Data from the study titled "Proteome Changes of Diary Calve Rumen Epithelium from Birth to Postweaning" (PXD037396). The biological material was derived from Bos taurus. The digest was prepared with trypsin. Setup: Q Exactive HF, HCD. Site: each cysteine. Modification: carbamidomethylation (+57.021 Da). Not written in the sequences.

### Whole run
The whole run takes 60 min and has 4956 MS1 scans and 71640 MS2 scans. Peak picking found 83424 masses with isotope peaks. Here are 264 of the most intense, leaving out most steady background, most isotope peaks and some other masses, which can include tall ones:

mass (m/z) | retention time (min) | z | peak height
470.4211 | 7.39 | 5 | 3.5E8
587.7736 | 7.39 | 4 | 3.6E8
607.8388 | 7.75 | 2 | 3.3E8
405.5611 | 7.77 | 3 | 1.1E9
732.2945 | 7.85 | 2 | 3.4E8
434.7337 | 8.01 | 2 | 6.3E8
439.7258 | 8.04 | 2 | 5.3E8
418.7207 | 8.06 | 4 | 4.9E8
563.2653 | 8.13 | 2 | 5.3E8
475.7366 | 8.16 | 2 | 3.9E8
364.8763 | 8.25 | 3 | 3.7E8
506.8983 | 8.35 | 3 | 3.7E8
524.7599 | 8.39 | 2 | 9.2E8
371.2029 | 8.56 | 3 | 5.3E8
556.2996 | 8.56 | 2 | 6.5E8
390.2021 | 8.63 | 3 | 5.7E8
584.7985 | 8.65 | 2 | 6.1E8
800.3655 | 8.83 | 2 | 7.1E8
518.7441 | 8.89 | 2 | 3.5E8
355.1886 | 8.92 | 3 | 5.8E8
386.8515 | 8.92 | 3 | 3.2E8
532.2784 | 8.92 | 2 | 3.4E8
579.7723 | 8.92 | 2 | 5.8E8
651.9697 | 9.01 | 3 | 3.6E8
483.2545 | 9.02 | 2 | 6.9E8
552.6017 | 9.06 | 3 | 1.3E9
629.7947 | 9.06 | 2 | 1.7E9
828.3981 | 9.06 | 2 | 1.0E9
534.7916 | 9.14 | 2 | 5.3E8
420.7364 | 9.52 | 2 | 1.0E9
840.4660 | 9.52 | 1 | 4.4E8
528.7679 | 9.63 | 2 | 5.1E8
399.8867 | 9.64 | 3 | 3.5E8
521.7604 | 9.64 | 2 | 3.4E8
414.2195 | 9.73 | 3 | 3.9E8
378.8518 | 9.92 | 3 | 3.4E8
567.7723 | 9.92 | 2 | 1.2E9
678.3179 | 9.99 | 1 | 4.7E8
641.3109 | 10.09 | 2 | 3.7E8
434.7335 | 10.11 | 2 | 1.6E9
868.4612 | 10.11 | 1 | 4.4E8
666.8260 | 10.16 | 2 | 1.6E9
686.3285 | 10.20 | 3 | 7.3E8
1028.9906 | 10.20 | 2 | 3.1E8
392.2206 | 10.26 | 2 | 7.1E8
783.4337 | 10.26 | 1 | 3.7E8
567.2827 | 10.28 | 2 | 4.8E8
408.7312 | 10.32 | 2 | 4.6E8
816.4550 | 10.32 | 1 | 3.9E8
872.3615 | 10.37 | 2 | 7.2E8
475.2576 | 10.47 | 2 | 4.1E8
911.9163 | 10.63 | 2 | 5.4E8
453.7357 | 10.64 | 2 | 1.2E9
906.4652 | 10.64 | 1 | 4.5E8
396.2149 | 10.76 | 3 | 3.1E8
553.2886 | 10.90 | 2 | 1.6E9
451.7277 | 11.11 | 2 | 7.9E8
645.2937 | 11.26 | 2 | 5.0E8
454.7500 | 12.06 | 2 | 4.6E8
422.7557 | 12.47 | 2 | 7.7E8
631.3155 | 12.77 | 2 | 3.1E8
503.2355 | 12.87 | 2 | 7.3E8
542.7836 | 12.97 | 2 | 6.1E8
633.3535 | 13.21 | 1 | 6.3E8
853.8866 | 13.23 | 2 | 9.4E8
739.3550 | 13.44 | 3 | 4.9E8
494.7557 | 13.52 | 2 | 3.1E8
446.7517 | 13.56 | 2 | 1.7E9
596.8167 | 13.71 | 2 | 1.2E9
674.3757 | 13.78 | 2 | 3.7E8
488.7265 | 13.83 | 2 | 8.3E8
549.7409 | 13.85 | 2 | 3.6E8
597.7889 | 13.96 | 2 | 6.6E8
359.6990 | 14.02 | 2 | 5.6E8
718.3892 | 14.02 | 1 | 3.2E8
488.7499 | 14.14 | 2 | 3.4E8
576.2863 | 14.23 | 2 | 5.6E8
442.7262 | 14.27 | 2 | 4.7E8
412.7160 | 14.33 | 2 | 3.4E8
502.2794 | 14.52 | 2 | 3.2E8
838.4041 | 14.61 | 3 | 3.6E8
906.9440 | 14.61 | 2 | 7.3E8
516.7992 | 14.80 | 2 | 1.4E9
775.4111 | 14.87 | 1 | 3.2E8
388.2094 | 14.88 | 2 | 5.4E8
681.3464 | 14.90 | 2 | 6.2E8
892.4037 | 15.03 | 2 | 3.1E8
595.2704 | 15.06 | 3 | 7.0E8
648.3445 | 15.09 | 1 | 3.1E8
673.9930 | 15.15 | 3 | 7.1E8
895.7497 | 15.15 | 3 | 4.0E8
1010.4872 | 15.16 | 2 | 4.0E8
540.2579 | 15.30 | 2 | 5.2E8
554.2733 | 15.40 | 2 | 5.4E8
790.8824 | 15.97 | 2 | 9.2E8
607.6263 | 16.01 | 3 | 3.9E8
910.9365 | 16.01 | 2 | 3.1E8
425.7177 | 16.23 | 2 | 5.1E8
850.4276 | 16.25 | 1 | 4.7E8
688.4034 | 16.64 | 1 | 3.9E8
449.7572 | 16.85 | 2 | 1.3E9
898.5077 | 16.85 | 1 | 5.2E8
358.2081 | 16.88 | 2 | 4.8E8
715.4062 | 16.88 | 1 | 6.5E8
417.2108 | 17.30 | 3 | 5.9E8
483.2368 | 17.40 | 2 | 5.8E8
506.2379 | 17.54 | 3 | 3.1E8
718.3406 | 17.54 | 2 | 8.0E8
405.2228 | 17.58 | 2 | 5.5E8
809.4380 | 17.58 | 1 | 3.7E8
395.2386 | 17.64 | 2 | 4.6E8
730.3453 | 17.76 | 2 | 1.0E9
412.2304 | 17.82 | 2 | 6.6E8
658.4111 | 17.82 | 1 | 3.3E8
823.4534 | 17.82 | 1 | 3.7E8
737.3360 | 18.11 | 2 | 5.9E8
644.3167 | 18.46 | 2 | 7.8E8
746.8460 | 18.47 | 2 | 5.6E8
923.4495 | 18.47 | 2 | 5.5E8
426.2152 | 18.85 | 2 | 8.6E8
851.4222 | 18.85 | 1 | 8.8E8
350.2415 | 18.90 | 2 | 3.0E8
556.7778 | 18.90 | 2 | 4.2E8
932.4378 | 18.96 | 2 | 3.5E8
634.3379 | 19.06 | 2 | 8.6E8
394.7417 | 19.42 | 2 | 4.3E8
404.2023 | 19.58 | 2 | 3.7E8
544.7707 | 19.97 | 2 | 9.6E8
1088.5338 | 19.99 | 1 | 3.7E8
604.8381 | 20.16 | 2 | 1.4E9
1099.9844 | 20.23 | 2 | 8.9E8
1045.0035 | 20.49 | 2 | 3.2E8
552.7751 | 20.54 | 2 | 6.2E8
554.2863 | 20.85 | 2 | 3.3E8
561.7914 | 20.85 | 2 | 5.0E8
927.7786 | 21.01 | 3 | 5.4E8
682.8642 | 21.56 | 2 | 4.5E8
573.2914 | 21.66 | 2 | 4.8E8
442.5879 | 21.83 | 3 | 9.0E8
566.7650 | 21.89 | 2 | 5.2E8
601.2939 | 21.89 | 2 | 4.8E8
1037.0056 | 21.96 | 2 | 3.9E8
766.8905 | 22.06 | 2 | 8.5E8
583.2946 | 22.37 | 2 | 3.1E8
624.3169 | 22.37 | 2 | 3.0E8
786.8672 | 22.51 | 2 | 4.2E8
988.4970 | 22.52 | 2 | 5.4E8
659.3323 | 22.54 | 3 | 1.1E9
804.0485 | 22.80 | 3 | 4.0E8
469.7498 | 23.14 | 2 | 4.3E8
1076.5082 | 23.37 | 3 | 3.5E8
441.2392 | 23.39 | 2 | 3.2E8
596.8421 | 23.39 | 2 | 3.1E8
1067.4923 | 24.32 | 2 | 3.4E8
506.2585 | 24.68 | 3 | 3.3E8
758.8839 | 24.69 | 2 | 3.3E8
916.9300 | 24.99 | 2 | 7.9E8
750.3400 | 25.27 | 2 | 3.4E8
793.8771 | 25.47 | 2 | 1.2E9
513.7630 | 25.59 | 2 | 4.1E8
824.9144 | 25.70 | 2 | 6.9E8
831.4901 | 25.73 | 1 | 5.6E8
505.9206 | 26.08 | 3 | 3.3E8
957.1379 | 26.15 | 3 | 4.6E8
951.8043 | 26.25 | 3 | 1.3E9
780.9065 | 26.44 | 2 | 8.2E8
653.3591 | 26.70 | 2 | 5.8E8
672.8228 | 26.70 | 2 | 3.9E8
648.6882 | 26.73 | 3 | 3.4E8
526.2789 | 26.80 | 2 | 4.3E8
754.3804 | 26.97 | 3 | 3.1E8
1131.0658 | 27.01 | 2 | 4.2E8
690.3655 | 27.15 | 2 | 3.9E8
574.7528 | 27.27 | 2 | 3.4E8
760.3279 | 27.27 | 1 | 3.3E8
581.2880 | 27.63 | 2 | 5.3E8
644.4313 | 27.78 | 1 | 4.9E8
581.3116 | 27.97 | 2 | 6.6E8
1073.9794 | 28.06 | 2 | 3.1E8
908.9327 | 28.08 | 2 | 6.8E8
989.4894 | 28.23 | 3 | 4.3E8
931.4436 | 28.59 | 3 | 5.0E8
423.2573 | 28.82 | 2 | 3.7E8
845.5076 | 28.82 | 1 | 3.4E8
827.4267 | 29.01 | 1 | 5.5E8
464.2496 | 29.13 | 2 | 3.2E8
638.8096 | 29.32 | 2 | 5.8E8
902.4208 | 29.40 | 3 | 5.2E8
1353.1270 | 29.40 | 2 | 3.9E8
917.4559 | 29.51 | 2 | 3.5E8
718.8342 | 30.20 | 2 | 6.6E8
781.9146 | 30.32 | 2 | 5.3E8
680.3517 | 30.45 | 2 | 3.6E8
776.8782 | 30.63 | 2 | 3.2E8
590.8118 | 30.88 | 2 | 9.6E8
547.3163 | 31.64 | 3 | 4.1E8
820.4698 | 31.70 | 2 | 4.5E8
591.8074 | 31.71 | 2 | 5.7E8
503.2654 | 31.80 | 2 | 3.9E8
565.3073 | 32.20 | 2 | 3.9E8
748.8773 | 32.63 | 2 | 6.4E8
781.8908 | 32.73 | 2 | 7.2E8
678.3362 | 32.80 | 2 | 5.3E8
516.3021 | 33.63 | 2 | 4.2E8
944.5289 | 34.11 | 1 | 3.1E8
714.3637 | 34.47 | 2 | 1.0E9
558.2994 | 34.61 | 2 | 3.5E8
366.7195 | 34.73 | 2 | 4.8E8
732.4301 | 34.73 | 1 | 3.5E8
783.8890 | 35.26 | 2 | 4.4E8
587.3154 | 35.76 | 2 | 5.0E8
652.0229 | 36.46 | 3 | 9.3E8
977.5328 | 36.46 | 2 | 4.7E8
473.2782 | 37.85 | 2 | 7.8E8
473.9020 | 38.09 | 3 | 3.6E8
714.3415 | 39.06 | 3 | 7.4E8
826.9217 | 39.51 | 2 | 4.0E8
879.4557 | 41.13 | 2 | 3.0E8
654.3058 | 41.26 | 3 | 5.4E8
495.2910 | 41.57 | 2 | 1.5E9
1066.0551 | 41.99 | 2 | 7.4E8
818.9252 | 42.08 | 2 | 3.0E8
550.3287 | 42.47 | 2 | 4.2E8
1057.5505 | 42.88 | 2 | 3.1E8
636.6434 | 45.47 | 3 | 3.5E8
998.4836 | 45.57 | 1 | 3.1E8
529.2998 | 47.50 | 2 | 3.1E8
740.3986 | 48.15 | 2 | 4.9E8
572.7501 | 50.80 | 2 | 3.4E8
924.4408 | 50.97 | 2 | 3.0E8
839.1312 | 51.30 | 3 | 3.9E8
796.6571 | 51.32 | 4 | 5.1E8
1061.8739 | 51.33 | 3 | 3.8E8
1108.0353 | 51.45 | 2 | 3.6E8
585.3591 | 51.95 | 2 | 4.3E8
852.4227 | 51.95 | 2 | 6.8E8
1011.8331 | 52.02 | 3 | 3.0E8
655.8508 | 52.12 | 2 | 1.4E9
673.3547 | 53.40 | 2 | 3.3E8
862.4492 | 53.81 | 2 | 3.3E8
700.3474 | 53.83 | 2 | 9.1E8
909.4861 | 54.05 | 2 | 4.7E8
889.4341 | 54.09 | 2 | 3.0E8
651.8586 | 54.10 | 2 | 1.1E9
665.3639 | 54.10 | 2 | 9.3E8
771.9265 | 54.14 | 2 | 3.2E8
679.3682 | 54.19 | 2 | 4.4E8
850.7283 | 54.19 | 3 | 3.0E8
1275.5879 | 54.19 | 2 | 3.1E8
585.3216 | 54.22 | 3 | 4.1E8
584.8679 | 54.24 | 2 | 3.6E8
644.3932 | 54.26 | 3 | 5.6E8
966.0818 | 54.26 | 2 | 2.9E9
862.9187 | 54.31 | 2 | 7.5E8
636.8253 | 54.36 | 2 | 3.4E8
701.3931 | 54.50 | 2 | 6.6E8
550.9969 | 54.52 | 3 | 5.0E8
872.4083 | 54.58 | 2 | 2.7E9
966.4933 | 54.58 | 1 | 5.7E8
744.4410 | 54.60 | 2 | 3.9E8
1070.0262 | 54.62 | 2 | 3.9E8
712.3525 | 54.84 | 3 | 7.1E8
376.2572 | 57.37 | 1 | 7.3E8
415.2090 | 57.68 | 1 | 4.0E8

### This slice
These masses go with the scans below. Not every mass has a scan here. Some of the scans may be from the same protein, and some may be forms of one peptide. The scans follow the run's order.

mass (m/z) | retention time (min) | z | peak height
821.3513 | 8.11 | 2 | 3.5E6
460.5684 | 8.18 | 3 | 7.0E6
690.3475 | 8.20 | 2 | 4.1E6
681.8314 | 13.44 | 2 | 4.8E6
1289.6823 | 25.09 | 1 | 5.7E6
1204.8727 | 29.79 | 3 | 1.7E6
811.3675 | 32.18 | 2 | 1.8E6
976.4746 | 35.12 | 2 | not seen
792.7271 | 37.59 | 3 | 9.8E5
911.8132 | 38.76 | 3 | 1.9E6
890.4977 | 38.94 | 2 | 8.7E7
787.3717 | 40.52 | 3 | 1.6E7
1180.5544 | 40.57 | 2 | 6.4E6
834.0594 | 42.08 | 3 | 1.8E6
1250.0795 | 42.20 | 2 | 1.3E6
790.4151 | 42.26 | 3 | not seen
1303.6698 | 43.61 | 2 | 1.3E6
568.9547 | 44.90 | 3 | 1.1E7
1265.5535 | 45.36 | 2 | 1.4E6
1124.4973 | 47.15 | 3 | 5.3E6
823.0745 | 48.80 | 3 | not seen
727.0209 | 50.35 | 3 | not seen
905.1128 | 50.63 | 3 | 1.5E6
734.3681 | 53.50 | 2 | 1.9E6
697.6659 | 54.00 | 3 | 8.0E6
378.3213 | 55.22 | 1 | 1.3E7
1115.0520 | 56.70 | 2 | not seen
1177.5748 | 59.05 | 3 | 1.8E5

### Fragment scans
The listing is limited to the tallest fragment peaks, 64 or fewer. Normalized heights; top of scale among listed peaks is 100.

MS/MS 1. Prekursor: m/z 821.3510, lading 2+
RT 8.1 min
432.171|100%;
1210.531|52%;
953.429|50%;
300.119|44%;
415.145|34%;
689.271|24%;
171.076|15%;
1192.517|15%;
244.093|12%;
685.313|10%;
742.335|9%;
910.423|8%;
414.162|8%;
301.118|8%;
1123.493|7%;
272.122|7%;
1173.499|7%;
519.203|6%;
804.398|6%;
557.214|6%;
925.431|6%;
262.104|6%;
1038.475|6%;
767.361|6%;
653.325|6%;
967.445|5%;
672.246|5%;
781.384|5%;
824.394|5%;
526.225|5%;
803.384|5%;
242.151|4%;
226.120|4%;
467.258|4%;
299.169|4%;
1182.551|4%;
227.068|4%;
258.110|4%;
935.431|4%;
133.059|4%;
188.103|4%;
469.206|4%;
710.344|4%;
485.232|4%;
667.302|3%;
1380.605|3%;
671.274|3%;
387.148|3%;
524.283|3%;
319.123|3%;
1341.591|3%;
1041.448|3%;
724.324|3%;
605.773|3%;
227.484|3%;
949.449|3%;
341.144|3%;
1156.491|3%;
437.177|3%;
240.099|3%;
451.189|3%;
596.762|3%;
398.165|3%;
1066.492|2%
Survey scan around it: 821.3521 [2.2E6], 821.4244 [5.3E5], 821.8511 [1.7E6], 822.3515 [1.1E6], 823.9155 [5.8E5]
Fragment ions: none
Assignment: unknown

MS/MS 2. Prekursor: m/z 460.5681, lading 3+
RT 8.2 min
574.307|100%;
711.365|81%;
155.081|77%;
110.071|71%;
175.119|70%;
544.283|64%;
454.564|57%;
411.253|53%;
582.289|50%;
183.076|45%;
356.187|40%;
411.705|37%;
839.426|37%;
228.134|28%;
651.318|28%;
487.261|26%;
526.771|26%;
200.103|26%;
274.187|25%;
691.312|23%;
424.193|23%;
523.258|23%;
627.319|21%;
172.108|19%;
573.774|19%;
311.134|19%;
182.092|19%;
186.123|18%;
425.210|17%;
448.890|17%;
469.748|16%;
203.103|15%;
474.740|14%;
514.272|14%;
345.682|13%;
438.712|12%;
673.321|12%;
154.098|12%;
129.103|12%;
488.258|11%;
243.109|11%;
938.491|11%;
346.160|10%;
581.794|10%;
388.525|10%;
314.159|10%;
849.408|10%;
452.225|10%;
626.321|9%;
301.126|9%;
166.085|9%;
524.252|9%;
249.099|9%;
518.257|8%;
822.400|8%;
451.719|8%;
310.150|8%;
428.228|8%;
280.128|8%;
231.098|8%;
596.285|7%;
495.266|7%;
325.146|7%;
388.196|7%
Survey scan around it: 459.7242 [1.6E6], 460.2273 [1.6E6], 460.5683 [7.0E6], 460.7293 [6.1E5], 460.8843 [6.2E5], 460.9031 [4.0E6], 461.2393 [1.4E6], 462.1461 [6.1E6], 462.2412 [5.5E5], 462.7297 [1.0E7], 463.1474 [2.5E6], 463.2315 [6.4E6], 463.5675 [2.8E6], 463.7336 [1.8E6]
Fragment ions: imm H 110.07 | a2 172.11 | y1 175.12 | b2-H2O 182.09 | b2-NH3 183.08 | b2 200.10 | VQ internal 228.13 | QN internal 243.11 | y2 274.19 | HY internal 301.13 | b3-H2O 310.15 | b3-NH3 311.13 | y5 2+ 356.19 | y6-NH3 2+ 411.71 | b4-H2O 424.19 | parent-H2O 3+ 454.56 | y7 2+ 469.75 | y8-NH3 2+ 518.26 | b5-H2O 523.26 | b5-NH3 524.25 | y8 2+ 526.77 | y4 574.31 | y9-NH3 2+ 582.29 | y10 2+ 626.32 | b6-H2O 651.32 | y5 711.37 | y6-NH3 822.40 | y6 839.43 | y7 938.49
Assignment: QAQNVQHYHVR
Conf.: 99%
From: a variant or close relative of Peptidoglycan recognition protein 1 (PGLYRP1, Q8SPP7)

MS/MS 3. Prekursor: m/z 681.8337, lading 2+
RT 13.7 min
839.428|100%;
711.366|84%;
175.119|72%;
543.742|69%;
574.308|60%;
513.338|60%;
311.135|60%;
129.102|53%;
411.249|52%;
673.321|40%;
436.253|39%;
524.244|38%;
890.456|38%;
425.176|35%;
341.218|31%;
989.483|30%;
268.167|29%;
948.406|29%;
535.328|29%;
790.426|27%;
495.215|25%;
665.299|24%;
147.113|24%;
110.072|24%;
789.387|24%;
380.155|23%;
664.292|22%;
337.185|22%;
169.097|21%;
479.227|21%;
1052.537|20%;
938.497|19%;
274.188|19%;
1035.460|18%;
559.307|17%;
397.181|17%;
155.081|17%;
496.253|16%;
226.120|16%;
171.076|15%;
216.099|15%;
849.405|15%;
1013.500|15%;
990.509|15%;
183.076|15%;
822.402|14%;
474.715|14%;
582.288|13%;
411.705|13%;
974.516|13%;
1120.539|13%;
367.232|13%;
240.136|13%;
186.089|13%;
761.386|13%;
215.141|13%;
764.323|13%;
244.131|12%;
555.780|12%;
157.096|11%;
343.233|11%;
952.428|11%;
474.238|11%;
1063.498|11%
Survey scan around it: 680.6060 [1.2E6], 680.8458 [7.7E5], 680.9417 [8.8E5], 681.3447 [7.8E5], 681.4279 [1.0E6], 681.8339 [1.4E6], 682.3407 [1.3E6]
Compared with scan 2, this peptide measures about 17.03 Da lighter. Recurring here: scan 2's y1, y2, y4, y5, y6 and y7. Moved by the same mass: that scan's b2 to 183.08.
Fragment ions: imm H 110.07 | a2 155.08 | y1 175.12 | b2 183.08 | y2 274.19 | b3 311.14 | a4 397.18 | y3 411.25 | y6-NH3 2+ 411.71 | b4 425.18 | a5 496.25 | b5 524.24 | y4 574.31 | y9-NH3 2+ 582.29 | parent-NH3 2+ 673.32 | y5 711.37 | y6-NH3 822.40 | y6 839.43 | y7 938.50 | b8 952.43 | y8 1052.54
Assignment: (-17.03)-QAQNVQHYHVR
Conf.: 99%
From: a variant or close relative of Peptidoglycan recognition protein 1 (PGLYRP1, Q8SPP7)

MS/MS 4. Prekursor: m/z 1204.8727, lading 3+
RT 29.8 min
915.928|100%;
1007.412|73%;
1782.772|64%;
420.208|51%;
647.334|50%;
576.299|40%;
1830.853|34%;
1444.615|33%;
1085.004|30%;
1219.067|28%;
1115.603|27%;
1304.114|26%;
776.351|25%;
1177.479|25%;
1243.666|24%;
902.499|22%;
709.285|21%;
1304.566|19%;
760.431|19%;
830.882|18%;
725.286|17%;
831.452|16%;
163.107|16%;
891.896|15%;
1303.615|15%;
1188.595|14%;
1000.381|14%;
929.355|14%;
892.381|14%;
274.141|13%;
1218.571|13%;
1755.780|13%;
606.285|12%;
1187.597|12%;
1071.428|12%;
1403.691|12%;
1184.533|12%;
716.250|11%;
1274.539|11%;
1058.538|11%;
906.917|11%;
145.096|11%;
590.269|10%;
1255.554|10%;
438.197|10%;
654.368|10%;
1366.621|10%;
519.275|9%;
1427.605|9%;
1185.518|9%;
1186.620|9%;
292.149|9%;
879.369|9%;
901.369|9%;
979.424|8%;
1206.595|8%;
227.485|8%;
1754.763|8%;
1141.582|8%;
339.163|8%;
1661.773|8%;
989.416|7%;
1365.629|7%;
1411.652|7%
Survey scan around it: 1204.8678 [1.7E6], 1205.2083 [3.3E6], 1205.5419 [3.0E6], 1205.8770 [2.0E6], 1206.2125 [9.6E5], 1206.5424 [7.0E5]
Fragment ions: none
Assignment: unknown

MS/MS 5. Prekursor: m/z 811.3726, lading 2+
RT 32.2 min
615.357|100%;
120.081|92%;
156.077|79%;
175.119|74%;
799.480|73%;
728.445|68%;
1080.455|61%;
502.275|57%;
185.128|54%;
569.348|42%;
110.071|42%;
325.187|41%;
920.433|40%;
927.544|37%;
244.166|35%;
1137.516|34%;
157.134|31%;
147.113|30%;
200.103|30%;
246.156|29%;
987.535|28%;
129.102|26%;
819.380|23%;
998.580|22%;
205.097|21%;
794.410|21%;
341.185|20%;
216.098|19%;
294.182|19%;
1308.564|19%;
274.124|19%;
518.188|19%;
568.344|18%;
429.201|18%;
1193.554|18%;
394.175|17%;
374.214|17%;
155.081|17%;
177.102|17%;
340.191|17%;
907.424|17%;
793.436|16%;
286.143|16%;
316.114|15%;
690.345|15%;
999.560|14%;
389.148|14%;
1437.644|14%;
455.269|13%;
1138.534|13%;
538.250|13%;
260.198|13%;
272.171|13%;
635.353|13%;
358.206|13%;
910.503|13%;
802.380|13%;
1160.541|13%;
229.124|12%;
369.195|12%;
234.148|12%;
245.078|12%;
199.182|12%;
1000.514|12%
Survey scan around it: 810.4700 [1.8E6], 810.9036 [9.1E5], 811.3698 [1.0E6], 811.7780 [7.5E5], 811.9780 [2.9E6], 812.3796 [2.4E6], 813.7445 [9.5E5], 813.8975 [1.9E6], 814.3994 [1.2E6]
Fragment ions: a2 157.13 | y1 175.12 | b2 185.13 | y2 246.16 | AED internal 316.11 | DLC internal 389.15 | b4 429.20 | EDLC internal 518.19 | y6 690.35 | parent-H2O 2+ 802.38 | y7 819.38 | y8 920.43 | y9 1080.46 | y10 1193.55 | y11 1308.56 | y12 1437.64
Assignment: LAEDLCTEESDLAR
Conf.: 99%
From: MMS19 nucleotide excision repair protein homolog (MMS19, E1BP36)

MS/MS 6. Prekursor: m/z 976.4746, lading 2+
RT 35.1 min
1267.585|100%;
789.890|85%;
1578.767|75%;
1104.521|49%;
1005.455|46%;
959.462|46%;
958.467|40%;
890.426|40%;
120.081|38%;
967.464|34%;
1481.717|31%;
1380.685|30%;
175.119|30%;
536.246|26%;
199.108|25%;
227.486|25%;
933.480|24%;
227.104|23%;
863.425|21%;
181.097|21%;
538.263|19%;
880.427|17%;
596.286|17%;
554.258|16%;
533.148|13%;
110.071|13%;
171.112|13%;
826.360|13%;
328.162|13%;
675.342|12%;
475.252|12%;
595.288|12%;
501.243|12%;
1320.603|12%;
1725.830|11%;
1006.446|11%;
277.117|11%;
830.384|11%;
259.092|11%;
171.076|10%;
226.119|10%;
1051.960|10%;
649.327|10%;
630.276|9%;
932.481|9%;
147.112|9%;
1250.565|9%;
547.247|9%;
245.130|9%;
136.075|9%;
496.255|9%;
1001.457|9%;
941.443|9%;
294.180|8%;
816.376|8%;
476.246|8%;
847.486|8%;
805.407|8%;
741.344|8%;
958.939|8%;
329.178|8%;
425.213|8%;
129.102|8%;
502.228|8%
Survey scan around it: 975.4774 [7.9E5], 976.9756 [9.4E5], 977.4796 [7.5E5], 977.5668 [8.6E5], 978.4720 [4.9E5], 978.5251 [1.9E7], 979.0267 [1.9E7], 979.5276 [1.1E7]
Fragment ions: imm F 120.08 | imm Y 136.08 | y1 175.12 | a2 199.11 | b2 227.10 | PF internal 245.13 | PTIY internal 475.25 | y4 547.25 | b5-H2O 554.26 | y5 675.34 | y13 2+ 789.89 | b14-NH3 2+ 816.38 | y14 2+ 863.43 | y7 890.43 | parent-H2O 2+ 967.46 | y8 1005.46 | y9 1104.52 | y10-NH3 1250.57 | y10 1267.59 | y11 1380.69 | y12 1481.72 | y13 1578.77 | y14 1725.83
Assignment: EPFPTIYVDSQKENER
Conf.: 99%
From: Asparagine--tRNA ligase, cytoplasmic (NARS, Q2KJG3)

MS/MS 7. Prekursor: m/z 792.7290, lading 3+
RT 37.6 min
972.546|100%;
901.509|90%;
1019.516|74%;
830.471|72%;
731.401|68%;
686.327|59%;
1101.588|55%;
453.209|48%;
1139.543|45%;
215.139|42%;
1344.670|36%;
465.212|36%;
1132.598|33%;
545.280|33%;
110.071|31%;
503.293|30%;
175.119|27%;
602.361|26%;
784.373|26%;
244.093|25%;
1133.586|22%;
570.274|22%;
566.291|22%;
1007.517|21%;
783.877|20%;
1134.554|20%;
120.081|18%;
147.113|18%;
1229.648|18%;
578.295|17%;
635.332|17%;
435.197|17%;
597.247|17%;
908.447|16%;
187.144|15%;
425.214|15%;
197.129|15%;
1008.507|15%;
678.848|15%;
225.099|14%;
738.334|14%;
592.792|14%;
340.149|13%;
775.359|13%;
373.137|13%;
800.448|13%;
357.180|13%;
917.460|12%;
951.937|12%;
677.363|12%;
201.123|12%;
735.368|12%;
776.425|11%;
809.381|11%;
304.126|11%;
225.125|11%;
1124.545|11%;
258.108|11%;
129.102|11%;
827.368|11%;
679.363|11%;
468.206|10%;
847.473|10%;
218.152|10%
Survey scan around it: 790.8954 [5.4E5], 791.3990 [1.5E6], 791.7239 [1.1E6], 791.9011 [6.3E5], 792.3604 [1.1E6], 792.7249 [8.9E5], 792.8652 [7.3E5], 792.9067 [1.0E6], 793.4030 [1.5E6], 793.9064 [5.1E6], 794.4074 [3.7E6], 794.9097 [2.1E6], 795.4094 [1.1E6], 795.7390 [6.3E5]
Fragment ions: imm H 110.07 | y1 175.12 | y11 2+ 570.27 | b11 1124.55 | y11 1139.54
Assignment: AHSLMELSSPALPSGSPHLDSSR
Conf.: 60%
From: Stromal interaction molecule 1 (STIM1, Q58CP9), if the peptide is right

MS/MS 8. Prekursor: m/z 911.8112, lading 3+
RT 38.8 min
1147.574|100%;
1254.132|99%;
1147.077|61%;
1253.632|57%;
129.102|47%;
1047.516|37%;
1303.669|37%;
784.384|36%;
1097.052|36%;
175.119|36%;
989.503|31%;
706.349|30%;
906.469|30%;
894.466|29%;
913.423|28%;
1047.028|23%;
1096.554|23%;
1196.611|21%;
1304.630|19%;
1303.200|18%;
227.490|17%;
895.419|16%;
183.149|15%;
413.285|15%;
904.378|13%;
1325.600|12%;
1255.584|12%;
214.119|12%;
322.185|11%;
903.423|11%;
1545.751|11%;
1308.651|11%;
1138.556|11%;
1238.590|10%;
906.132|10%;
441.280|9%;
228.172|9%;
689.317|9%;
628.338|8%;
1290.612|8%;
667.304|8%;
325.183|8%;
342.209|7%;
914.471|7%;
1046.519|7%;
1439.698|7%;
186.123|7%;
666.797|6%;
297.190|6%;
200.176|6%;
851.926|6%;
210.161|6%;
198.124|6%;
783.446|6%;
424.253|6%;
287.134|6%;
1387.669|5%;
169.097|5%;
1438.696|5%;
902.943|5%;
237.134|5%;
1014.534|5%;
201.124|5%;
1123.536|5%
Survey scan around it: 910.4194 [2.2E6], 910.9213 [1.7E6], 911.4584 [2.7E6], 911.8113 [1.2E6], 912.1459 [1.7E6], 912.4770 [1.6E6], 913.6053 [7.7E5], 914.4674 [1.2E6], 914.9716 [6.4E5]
Fragment ions: y1 175.12 | a2 200.18 | b2-H2O 210.16 | b2 228.17 | y2-NH3 287.13 | b3-NH3 325.18 | b3 342.21 | a4 413.29 | b4-NH3 424.25 | b4 441.28 | y6-NH3 689.32 | y6 706.35 | parent-NH3 3+ 906.13 | y8 906.47 | b17 2+ 914.47 | y18 2+ 989.50 | b19 2+ 1014.53 | y19 2+ 1047.03 | y20 2+ 1096.55 | y20 2+ isotope 1097.05 | y21-NH3 2+ 1138.56 | y21 2+ 1147.08 | y21 2+ isotope 1147.57 | y22 2+ 1196.61 | y23 2+ 1253.63 | y23 2+ isotope 1254.13 | y12 1290.61 | y15 1545.75
Assignment: KVNVTVDYIRPASPATDTVPAFSER
Conf.: 90%
From: Staphylococcal nuclease domain-containing protein 1 (SND1, Q863B3)

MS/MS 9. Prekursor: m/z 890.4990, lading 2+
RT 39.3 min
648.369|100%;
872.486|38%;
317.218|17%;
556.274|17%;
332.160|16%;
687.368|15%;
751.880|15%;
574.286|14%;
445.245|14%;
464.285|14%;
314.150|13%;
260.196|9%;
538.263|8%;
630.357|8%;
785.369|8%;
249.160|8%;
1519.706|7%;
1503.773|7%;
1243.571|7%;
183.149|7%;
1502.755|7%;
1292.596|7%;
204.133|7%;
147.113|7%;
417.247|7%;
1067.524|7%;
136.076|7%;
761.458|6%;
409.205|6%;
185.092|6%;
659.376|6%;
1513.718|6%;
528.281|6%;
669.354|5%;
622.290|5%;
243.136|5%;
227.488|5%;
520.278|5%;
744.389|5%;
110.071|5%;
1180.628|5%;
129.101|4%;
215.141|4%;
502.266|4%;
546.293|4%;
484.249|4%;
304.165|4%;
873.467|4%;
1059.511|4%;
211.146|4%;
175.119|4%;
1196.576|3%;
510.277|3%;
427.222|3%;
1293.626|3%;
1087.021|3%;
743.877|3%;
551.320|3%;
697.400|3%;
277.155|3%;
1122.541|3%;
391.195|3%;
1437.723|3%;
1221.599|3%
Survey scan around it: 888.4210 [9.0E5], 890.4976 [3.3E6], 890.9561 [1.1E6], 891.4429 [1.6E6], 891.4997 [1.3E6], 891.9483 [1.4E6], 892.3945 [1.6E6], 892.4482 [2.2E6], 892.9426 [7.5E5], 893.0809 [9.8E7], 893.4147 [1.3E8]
Fragment ions: none
Assignment: none found

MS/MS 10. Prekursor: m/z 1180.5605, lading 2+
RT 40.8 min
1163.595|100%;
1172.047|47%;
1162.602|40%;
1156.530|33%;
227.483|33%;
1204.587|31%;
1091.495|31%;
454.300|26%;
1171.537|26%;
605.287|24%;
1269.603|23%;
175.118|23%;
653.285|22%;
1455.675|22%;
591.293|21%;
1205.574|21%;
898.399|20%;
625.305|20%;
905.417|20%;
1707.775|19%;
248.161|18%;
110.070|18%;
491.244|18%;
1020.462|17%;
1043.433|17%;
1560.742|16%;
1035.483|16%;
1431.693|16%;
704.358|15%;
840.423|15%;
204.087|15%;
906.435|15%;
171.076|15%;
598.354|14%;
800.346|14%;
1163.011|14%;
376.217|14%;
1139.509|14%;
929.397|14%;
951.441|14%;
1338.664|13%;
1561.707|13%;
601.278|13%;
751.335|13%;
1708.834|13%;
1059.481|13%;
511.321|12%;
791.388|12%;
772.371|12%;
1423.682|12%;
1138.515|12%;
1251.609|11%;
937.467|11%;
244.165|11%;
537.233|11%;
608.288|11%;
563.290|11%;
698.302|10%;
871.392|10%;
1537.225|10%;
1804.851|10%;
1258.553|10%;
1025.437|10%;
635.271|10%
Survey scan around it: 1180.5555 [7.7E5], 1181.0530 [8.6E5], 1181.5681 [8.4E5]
Fragment ions: imm H 110.07 | y2 248.16 | y3 376.22 | y4 491.24 | y5 605.29 | b6-H2O 635.27 | b6 653.29 | y6 704.36 | y14-NH3 2+ 772.37 | y7 791.39 | b7 800.35 | y8 905.42 | b8 929.40 | y17 2+ 951.44 | y9 1020.46 | b9-H2O 1025.44 | b9 1043.43 | y19 2+ 1059.48 | y10 1091.50 | b10-H2O 1138.52 | b10-NH3 1139.51 | b10 1156.53 | parent-H2O 2+ 1171.54 | parent-NH3 2+ 1172.05 | y11 1204.59 | b11-H2O 1251.61 | b11 1269.60 | y13 1431.69 | b13 1455.68 | y14 1560.74
Assignment: ELTDGHFENILADNSVNDQTK
Conf.: 99%
From: Serpin B5 (SERPINB5, A0A3Q1NF64)

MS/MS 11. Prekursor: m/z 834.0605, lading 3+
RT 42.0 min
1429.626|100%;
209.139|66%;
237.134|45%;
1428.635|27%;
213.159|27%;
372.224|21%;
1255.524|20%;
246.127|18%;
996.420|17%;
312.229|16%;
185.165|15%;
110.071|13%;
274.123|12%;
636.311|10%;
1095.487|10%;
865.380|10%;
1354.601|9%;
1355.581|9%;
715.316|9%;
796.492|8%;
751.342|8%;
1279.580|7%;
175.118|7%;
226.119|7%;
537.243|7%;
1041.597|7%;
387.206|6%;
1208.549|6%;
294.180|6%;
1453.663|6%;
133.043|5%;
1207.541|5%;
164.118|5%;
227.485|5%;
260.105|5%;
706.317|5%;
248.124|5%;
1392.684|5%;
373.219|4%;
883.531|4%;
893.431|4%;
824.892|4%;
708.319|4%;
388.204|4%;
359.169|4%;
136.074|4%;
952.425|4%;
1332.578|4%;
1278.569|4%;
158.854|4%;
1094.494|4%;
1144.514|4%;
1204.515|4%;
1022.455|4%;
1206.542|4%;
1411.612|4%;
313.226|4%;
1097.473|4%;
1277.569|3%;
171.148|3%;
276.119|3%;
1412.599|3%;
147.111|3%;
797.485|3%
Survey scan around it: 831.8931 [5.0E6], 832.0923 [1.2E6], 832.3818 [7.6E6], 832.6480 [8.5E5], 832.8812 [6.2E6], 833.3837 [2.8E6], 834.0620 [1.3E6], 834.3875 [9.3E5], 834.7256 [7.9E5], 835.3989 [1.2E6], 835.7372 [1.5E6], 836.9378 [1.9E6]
Fragment ions: imm C(cam) 133.04 | imm Y 136.07 | y1 147.11 | y3 372.22 | y7 796.49 | y8 883.53 | y10 1041.60
Assignment: VYCNMETGETCISASPLTIPQK via the M+1 peak
Conf.: 50%
From: Collagen type III alpha 1 chain (COL3A1, Q08E14), if the peptide is right

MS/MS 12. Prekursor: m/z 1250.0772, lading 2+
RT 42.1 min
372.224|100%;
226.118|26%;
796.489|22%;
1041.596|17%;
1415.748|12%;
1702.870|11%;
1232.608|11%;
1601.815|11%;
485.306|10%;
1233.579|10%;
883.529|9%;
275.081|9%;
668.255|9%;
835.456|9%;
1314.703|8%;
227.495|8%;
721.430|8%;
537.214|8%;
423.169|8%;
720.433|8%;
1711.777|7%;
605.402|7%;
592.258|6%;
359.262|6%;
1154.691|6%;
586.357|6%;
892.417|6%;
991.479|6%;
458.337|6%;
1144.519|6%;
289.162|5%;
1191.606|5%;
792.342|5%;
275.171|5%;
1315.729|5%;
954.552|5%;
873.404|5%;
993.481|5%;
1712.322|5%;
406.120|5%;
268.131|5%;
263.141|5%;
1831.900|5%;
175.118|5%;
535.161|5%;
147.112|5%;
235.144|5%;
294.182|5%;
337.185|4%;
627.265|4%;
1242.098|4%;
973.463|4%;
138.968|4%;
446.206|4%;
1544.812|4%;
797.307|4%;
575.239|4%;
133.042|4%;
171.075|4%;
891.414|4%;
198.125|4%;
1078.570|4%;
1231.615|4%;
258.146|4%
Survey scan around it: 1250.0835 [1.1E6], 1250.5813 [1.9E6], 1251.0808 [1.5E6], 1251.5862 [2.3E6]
Fragment ions: imm C(cam) 133.04 | y1 147.11 | PQ-CO internal 198.13 | PQ internal 226.12 | a2 235.14 | y2-NH3 258.15 | b2 263.14 | CN internal 275.08 | y2 275.17 | y3 372.22 | CNM internal 406.12 | b3 423.17 | y4 485.31 | CNME internal 535.16 | b4 537.21 | y5 586.36 | b5 668.26 | y7 796.49 | b6 797.31 | y8 883.53 | y9 954.55 | y18-NH3 2+ 973.46 | y10 1041.60 | y11 1154.69 | y12 1314.70 | y13 1415.75 | y14 1544.81 | y15 1601.82 | y16 1702.87 | y17 1831.90
Assignment: VYCNMETGETCISASPLTIPQK
Conf.: 99%
From: Collagen type III alpha 1 chain (COL3A1, Q08E14)

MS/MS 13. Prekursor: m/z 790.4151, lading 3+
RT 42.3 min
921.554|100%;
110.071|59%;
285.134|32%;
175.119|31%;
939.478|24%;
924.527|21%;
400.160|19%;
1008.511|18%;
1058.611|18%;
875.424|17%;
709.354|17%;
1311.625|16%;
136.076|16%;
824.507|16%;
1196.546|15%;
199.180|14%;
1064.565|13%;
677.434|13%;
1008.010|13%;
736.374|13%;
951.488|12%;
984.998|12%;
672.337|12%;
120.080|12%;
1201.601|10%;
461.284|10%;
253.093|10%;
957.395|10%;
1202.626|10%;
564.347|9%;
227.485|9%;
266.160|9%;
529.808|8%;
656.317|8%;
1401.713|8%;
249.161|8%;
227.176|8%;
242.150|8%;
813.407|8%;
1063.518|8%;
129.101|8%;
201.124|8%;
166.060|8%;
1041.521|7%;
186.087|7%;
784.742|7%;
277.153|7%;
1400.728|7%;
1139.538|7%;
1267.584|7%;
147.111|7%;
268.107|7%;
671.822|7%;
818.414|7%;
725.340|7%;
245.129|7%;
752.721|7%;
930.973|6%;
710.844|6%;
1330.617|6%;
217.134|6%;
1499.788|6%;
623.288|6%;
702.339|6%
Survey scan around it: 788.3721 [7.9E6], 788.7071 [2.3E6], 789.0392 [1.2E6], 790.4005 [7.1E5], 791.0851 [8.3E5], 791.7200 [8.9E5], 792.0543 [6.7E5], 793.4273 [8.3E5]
Fragment ions: imm H 110.07 | imm F 120.08 | imm Y 136.08 | y1 175.12 | NA internal 186.09 | a2 199.18 | PF-CO internal 217.13 | b2 227.18 | LQ internal 242.15 | PF internal 245.13 | IY-CO internal 249.16 | DH internal 253.09 | HK internal 266.16 | IY internal 277.15 | y7 2+ 461.28 | y8 2+ 529.81 | y4 564.35 | b11 2+ 656.32 | y16 3+ 672.34 | y5 677.43 | y18 3+ 752.72 | parent-NH3 3+ 784.74 | y6 824.51 | y14 2+ 875.42 | y7 921.55 | y15-NH3 2+ 930.97 | y15 2+ 939.48 | y16 2+ 1008.01 | y16 2+ isotope 1008.51 | b17 2+ 1041.52 | y8 1058.61 | y17-NH3 2+ 1063.52 | b11 1311.63
Assignment: ILQHKDEFNADHPFIYIIR
Conf.: 99%
From: Serpin B5 (SERPINB5, A0A3Q1NF64)
Looks chimeric with: FHDPDSAVVAQHLTNTVFVDR (3+, m/z 790.06): b2 285.13 | b3 400.16 | y8 951.49 | y9 1064.57 | y12 1400.73 | y13 1499.79

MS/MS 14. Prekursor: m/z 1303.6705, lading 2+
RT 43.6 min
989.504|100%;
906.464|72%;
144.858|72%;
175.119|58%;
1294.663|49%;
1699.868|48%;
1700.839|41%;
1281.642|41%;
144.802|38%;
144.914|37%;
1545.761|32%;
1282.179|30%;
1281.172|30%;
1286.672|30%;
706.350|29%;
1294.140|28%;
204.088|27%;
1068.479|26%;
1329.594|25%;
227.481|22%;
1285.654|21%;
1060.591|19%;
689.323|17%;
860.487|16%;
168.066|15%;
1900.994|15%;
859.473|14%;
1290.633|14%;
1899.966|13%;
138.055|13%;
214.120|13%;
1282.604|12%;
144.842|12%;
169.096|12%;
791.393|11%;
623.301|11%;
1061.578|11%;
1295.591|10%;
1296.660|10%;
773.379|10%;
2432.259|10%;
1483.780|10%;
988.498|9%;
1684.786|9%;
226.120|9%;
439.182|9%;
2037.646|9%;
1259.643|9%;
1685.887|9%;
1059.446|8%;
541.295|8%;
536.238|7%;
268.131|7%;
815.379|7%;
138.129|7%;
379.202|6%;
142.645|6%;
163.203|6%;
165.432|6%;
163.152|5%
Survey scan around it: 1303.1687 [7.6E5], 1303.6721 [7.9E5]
Fragment ions: PA internal 169.10 | y1 175.12 | b2 214.12 | y13 2+ 689.32 | y6 706.35 | y15 2+ 773.38 | b7 791.39 | y8 906.46 | y18 2+ 989.50 | b9 1060.59 | y12 1290.63 | parent-H2O 2+ 1294.14 | parent-NH3 2+ 1294.66 | b14 1483.78 | y15 1545.76 | b16 1699.87 | b18 1899.97
Assignment: VNVTVDYIRPASPATDTVPAFSER via the M+1 peak
Conf.: 90%
From: Staphylococcal nuclease domain-containing protein 1 (SND1, Q863B3)

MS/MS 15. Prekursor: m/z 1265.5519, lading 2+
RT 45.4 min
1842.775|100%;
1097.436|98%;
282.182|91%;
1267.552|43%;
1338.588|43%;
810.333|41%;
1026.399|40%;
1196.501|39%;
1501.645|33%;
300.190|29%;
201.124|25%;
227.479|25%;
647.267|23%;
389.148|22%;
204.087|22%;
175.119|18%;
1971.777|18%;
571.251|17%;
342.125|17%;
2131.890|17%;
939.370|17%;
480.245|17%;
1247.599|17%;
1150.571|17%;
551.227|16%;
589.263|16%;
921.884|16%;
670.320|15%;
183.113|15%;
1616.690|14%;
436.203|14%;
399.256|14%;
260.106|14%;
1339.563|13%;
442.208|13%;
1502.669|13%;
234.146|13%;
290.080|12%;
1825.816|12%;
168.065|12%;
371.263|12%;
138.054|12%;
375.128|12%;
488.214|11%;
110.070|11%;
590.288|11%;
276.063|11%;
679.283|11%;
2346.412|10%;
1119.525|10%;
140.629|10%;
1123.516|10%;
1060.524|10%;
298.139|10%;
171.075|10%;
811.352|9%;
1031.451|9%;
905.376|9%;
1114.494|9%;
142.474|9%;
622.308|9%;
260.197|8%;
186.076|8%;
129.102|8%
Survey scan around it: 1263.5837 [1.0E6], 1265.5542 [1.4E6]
Fragment ions: y1-H2O 129.10 | b2-H2O 183.11 | b2 201.12 | y2 234.15 | VC internal 260.11 | b3-H2O 282.18 | CE internal 290.08 | b3 300.19 | a4 371.26 | VCE internal 389.15 | b4 399.26 | y4 436.20 | VVCE internal 488.21 | y5 551.23 | PEDYAA internal 647.27 | b6-H2O 670.32 | y6 679.28 | y7 810.33 | y17 2+ 921.88 | y8 939.37 | y9 1026.40 | y10 1097.44 | y11 1196.50 | y12 1267.55 | y13 1338.59 | y14 1501.65 | y15 1616.69 | y17 1842.78 | y18 1971.78
Assignment: VTVVCEPEDYAAVASEMQDSDSK
Conf.: 99%
From: Bifunctional purine biosynthesis protein ATIC (ATIC, Q0VCK0)

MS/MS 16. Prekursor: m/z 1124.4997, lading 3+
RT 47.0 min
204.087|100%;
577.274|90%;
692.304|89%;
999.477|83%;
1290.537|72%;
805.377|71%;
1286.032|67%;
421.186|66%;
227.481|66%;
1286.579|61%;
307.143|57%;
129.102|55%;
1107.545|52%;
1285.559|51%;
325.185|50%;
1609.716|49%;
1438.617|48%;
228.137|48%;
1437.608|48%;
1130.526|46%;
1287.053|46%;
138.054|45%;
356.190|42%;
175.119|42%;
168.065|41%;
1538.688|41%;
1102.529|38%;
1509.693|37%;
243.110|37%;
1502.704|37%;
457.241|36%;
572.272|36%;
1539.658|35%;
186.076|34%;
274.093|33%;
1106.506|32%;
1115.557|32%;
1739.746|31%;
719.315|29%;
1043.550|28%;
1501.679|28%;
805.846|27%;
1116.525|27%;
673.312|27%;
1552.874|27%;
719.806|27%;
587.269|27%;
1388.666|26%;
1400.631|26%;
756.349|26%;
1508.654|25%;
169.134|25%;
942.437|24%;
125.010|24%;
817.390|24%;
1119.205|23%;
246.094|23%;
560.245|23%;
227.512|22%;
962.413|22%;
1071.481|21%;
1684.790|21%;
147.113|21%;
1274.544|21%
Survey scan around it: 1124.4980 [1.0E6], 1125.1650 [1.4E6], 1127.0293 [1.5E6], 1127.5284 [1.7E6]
Fragment ions: y1-H2O 129.10 | y1 147.11 | b2 228.14 | NQ internal 243.11 | y2 307.14 | PVQ internal 325.19 | b3 356.19 | y3 421.19 | b4 457.24 | y5-NH3 560.25 | b5 572.27 | y5 577.27 | PVQMM internal 587.27 | b6 673.31 | y6 692.30 | y12 2+ 719.32 | y7 805.38 | y8 942.44 | y9 999.48 | y10 1130.53 | y22 2+ 1286.03 | y11 1290.54 | y24 2+ 1400.63 | y12 1437.61 | y12 isotope 1438.62 | b13 1502.70 | y26 2+ 1508.65 | y14 1609.72
Assignment: INQTDTKPVQMMN(+0.98)MEATFCMGHIDGVNCK
Conf.: 55%
Other contenders: INQTDTKPVQ(+0.98)MMNMEATFCMGHIDGVNCK, 25%; INQTDTKPVQMMNMEATFCMGHIDGVNCK via the M+1 peak, 10%
From: Serpin B5 (SERPINB5, A0A3Q1NF64)

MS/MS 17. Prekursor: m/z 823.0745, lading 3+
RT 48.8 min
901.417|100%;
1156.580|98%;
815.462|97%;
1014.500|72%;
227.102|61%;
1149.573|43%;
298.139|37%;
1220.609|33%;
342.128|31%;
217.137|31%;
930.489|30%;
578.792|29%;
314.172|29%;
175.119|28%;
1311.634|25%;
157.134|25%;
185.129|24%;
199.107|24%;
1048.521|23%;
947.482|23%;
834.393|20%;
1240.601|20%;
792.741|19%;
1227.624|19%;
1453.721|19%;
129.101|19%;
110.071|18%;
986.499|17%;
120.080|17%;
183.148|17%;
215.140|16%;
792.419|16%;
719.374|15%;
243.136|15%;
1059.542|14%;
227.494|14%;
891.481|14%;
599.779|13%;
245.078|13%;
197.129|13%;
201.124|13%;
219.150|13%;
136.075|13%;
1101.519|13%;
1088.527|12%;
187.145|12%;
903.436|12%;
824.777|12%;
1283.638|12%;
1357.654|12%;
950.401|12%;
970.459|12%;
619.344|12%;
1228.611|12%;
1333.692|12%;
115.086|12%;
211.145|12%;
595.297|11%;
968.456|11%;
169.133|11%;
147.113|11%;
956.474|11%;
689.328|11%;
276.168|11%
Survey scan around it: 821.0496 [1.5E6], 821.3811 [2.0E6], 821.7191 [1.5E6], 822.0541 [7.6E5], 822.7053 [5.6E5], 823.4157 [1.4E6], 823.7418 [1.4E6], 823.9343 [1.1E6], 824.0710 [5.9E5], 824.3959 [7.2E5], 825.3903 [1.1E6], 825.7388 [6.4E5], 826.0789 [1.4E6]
Fragment ions: y1 175.12 | y2 276.17 | PEA internal 298.14 | PED internal 342.13 | y10 2+ 578.79 | y5 619.34 | y7 815.46 | b8 901.42 | y8 930.49 | b9 1014.50 | y9 1059.54 | y10 1156.58 | y11 1227.62 | b11 1240.60 | a12 1283.64 | b12 1311.63 | y13 1453.72
Assignment: GRGELCLDLPEAPEDPVTLETR
Conf.: 90%
From: KN motif and ankyrin repeat domain-containing protein 2 (KANK2, Q1LZH7)
Looks chimeric with: AIELATTLDESLTNR (2+, m/z 823.94): b2 185.13 | b3 314.17 | y7 834.39 | y8 947.48 | y9 1048.52 | y10 1149.57 | y11 1220.61 | y12 1333.69

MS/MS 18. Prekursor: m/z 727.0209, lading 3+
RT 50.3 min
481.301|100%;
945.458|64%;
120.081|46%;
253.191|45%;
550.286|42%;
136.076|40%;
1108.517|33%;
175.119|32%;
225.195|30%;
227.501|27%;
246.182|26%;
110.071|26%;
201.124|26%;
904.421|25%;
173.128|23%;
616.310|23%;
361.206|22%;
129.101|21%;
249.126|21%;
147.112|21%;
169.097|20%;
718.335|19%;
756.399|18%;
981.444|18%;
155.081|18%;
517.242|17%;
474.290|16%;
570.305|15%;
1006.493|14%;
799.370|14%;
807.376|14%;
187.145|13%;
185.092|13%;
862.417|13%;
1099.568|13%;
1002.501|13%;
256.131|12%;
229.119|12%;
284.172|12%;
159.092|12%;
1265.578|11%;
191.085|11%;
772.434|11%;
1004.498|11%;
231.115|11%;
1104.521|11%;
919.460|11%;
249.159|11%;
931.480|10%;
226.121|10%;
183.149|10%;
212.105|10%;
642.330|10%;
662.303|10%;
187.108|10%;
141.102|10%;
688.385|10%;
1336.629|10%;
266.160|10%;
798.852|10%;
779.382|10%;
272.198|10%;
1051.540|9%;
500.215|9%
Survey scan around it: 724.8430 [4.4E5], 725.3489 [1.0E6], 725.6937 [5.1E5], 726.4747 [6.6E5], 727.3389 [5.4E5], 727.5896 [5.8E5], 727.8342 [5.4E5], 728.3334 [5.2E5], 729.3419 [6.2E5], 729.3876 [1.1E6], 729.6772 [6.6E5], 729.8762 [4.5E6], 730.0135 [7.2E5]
Fragment ions: imm H 110.07 | imm F 120.08 | imm Y 136.08 | a2 141.10 | b2 169.10 | y1 175.12 | PGG internal 212.11 | b3 226.12 | y4 570.31 | y13-NH3 2+ 798.85 | y13 2+ 807.38 | y7 981.44 | y10 1265.58 | y11 1336.63
Assignment: APGGGLLYNAGNICNHFFTR
Conf.: 90%
From: UDP-N-acetylglucosamine pyrophosphorylase 1 like 1 (UAP1L1, A0AAA9SCQ9)

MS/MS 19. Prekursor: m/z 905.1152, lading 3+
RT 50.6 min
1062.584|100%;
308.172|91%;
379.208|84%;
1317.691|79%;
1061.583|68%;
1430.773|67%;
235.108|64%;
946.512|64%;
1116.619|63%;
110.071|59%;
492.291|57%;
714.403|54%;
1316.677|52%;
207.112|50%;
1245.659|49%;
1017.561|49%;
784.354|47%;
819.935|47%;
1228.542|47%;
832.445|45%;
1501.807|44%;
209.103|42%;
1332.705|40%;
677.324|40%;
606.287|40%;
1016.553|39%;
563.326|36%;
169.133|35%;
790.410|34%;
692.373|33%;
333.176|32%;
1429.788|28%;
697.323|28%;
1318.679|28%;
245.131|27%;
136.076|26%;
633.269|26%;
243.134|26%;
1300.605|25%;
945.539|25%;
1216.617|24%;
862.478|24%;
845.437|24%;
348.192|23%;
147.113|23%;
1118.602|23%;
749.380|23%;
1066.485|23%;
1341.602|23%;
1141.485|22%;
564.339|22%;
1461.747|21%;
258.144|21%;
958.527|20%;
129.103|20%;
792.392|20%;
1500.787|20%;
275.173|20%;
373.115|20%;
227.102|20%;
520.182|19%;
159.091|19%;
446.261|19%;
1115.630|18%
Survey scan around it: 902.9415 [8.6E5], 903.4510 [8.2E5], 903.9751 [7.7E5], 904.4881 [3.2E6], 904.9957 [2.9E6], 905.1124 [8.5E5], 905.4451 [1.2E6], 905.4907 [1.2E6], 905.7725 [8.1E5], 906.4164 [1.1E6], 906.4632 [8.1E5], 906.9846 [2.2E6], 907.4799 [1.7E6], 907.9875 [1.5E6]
Fragment ions: imm H 110.07 | y1-H2O 129.10 | imm Y 136.08 | y1 147.11 | imm W 159.09 | b2 258.14 | y6 714.40 | y7 845.44 | y8 958.53 | y10 1216.62 | b10 1300.61
Assignment: EKVWAHYEEQPVEELMPVLEEK via the M+1 peak
Conf.: 85%
From: Staphylococcal nuclease domain-containing protein 1 (SND1, Q863B3)

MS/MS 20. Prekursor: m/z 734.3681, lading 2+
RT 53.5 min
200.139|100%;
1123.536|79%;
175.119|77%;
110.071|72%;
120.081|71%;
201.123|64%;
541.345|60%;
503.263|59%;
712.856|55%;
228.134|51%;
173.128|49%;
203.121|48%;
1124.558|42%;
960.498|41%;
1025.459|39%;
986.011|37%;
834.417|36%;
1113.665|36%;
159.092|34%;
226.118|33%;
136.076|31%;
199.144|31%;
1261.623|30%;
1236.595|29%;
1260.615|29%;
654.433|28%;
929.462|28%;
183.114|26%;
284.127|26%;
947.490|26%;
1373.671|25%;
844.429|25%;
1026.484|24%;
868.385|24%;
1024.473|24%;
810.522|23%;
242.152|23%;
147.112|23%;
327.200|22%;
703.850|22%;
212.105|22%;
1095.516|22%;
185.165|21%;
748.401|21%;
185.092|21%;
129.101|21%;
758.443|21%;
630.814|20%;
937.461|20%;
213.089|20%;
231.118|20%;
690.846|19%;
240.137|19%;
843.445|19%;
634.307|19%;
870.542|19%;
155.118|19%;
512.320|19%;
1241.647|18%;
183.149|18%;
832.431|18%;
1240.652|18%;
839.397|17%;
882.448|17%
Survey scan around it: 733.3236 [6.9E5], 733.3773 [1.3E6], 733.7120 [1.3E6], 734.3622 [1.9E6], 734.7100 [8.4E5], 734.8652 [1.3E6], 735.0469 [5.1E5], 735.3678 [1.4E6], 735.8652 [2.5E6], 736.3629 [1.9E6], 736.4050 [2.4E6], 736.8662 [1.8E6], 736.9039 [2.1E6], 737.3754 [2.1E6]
Fragment ions: imm F 120.08 | a2 129.10 | y1 147.11 | y4 503.26 | b6 634.31 | b8 834.42 | y8 947.49 | y10-H2O 1236.60
Assignment: VGGCFLSLMPQMK
Conf.: 90%
From: Rho guanine nucleotide exchange factor 7 (ARHGEF7, F1MBM9)

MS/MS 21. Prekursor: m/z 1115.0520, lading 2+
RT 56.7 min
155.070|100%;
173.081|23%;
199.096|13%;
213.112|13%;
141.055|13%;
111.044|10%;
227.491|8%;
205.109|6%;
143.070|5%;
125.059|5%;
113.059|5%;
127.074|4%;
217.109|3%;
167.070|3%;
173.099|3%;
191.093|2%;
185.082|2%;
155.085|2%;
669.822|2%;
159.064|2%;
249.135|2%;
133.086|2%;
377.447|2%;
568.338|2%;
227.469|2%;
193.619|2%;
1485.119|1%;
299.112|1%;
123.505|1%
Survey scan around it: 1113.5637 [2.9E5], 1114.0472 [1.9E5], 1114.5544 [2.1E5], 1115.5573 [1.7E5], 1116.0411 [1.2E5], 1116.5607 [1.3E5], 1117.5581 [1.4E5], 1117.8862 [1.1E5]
Fragment ions: none
Assignment: unidentified

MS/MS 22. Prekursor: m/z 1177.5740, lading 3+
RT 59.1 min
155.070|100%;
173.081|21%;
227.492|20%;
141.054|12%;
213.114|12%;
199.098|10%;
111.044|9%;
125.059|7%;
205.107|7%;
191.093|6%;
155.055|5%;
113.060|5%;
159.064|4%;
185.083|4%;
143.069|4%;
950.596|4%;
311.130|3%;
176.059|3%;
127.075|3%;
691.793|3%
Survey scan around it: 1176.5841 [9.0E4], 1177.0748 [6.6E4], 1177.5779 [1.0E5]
Fragment ions: none
Assignment: unidentified

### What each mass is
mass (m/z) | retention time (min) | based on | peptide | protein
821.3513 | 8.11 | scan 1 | no label | -
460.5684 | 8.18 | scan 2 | QAQNVQHYHVR | a variant or close relative of PGLYRP1
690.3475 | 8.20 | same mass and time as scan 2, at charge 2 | QAQNVQHYHVR | a variant or close relative of PGLYRP1
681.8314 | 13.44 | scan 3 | (-17.03)-QAQNVQHYHVR | a variant or close relative of PGLYRP1
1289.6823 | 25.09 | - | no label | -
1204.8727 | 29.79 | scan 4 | no label | -
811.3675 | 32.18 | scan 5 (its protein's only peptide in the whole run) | LAEDLCTEESDLAR | MMS19 (rests on one peptide)
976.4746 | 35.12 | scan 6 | EPFPTIYVDSQKENER | NARS
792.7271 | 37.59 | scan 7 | AHSLMELSSPALPSGSPHLDSSR (uncertain) | STIM1, if the peptide is right
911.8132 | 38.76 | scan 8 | KVNVTVDYIRPASPATDTVPAFSER | SND1
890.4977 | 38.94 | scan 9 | no label | -
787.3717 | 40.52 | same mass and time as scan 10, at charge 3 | ELTDGHFENILADNSVNDQTK | SERPINB5
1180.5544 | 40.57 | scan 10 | ELTDGHFENILADNSVNDQTK | SERPINB5
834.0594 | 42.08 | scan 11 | VYCNMETGETCISASPLTIPQK via the M+1 peak (uncertain) | COL3A1, if the peptide is right
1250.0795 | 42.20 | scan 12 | VYCNMETGETCISASPLTIPQK | COL3A1
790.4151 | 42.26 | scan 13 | ILQHKDEFNADHPFIYIIR | SERPINB5
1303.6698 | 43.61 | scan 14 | VNVTVDYIRPASPATDTVPAFSER via the M+1 peak | SND1
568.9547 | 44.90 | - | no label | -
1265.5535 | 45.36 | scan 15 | VTVVCEPEDYAAVASEMQDSDSK | ATIC
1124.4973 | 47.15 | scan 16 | INQTDTKPVQMMN(+0.98)MEATFCMGHIDGVNCK (modification uncertain) | SERPINB5
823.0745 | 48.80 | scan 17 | GRGELCLDLPEAPEDPVTLETR | KANK2
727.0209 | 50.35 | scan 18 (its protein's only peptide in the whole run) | APGGGLLYNAGNICNHFFTR | UAP1L1 (rests on one peptide)
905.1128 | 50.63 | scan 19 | EKVWAHYEEQPVEELMPVLEEK via the M+1 peak | SND1
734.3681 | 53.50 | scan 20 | VGGCFLSLMPQMK | ARHGEF7
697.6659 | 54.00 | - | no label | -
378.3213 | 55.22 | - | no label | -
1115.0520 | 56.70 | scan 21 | no label | -
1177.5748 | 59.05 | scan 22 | no label | -

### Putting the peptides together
- Scans 8, 14 and 19: 3 peptides of Staphylococcal nuclease domain-containing protein 1 (SND1, Q863B3). These scans cover residues 414-438 and 655-676 of its 910 residues.
- Scans 10, 13 and 16: 3 peptides of Serpin B5 (SERPINB5, A0A3Q1NF64). These scans cover residues 182-202, 231-259 and 385-403 of its 419 residues.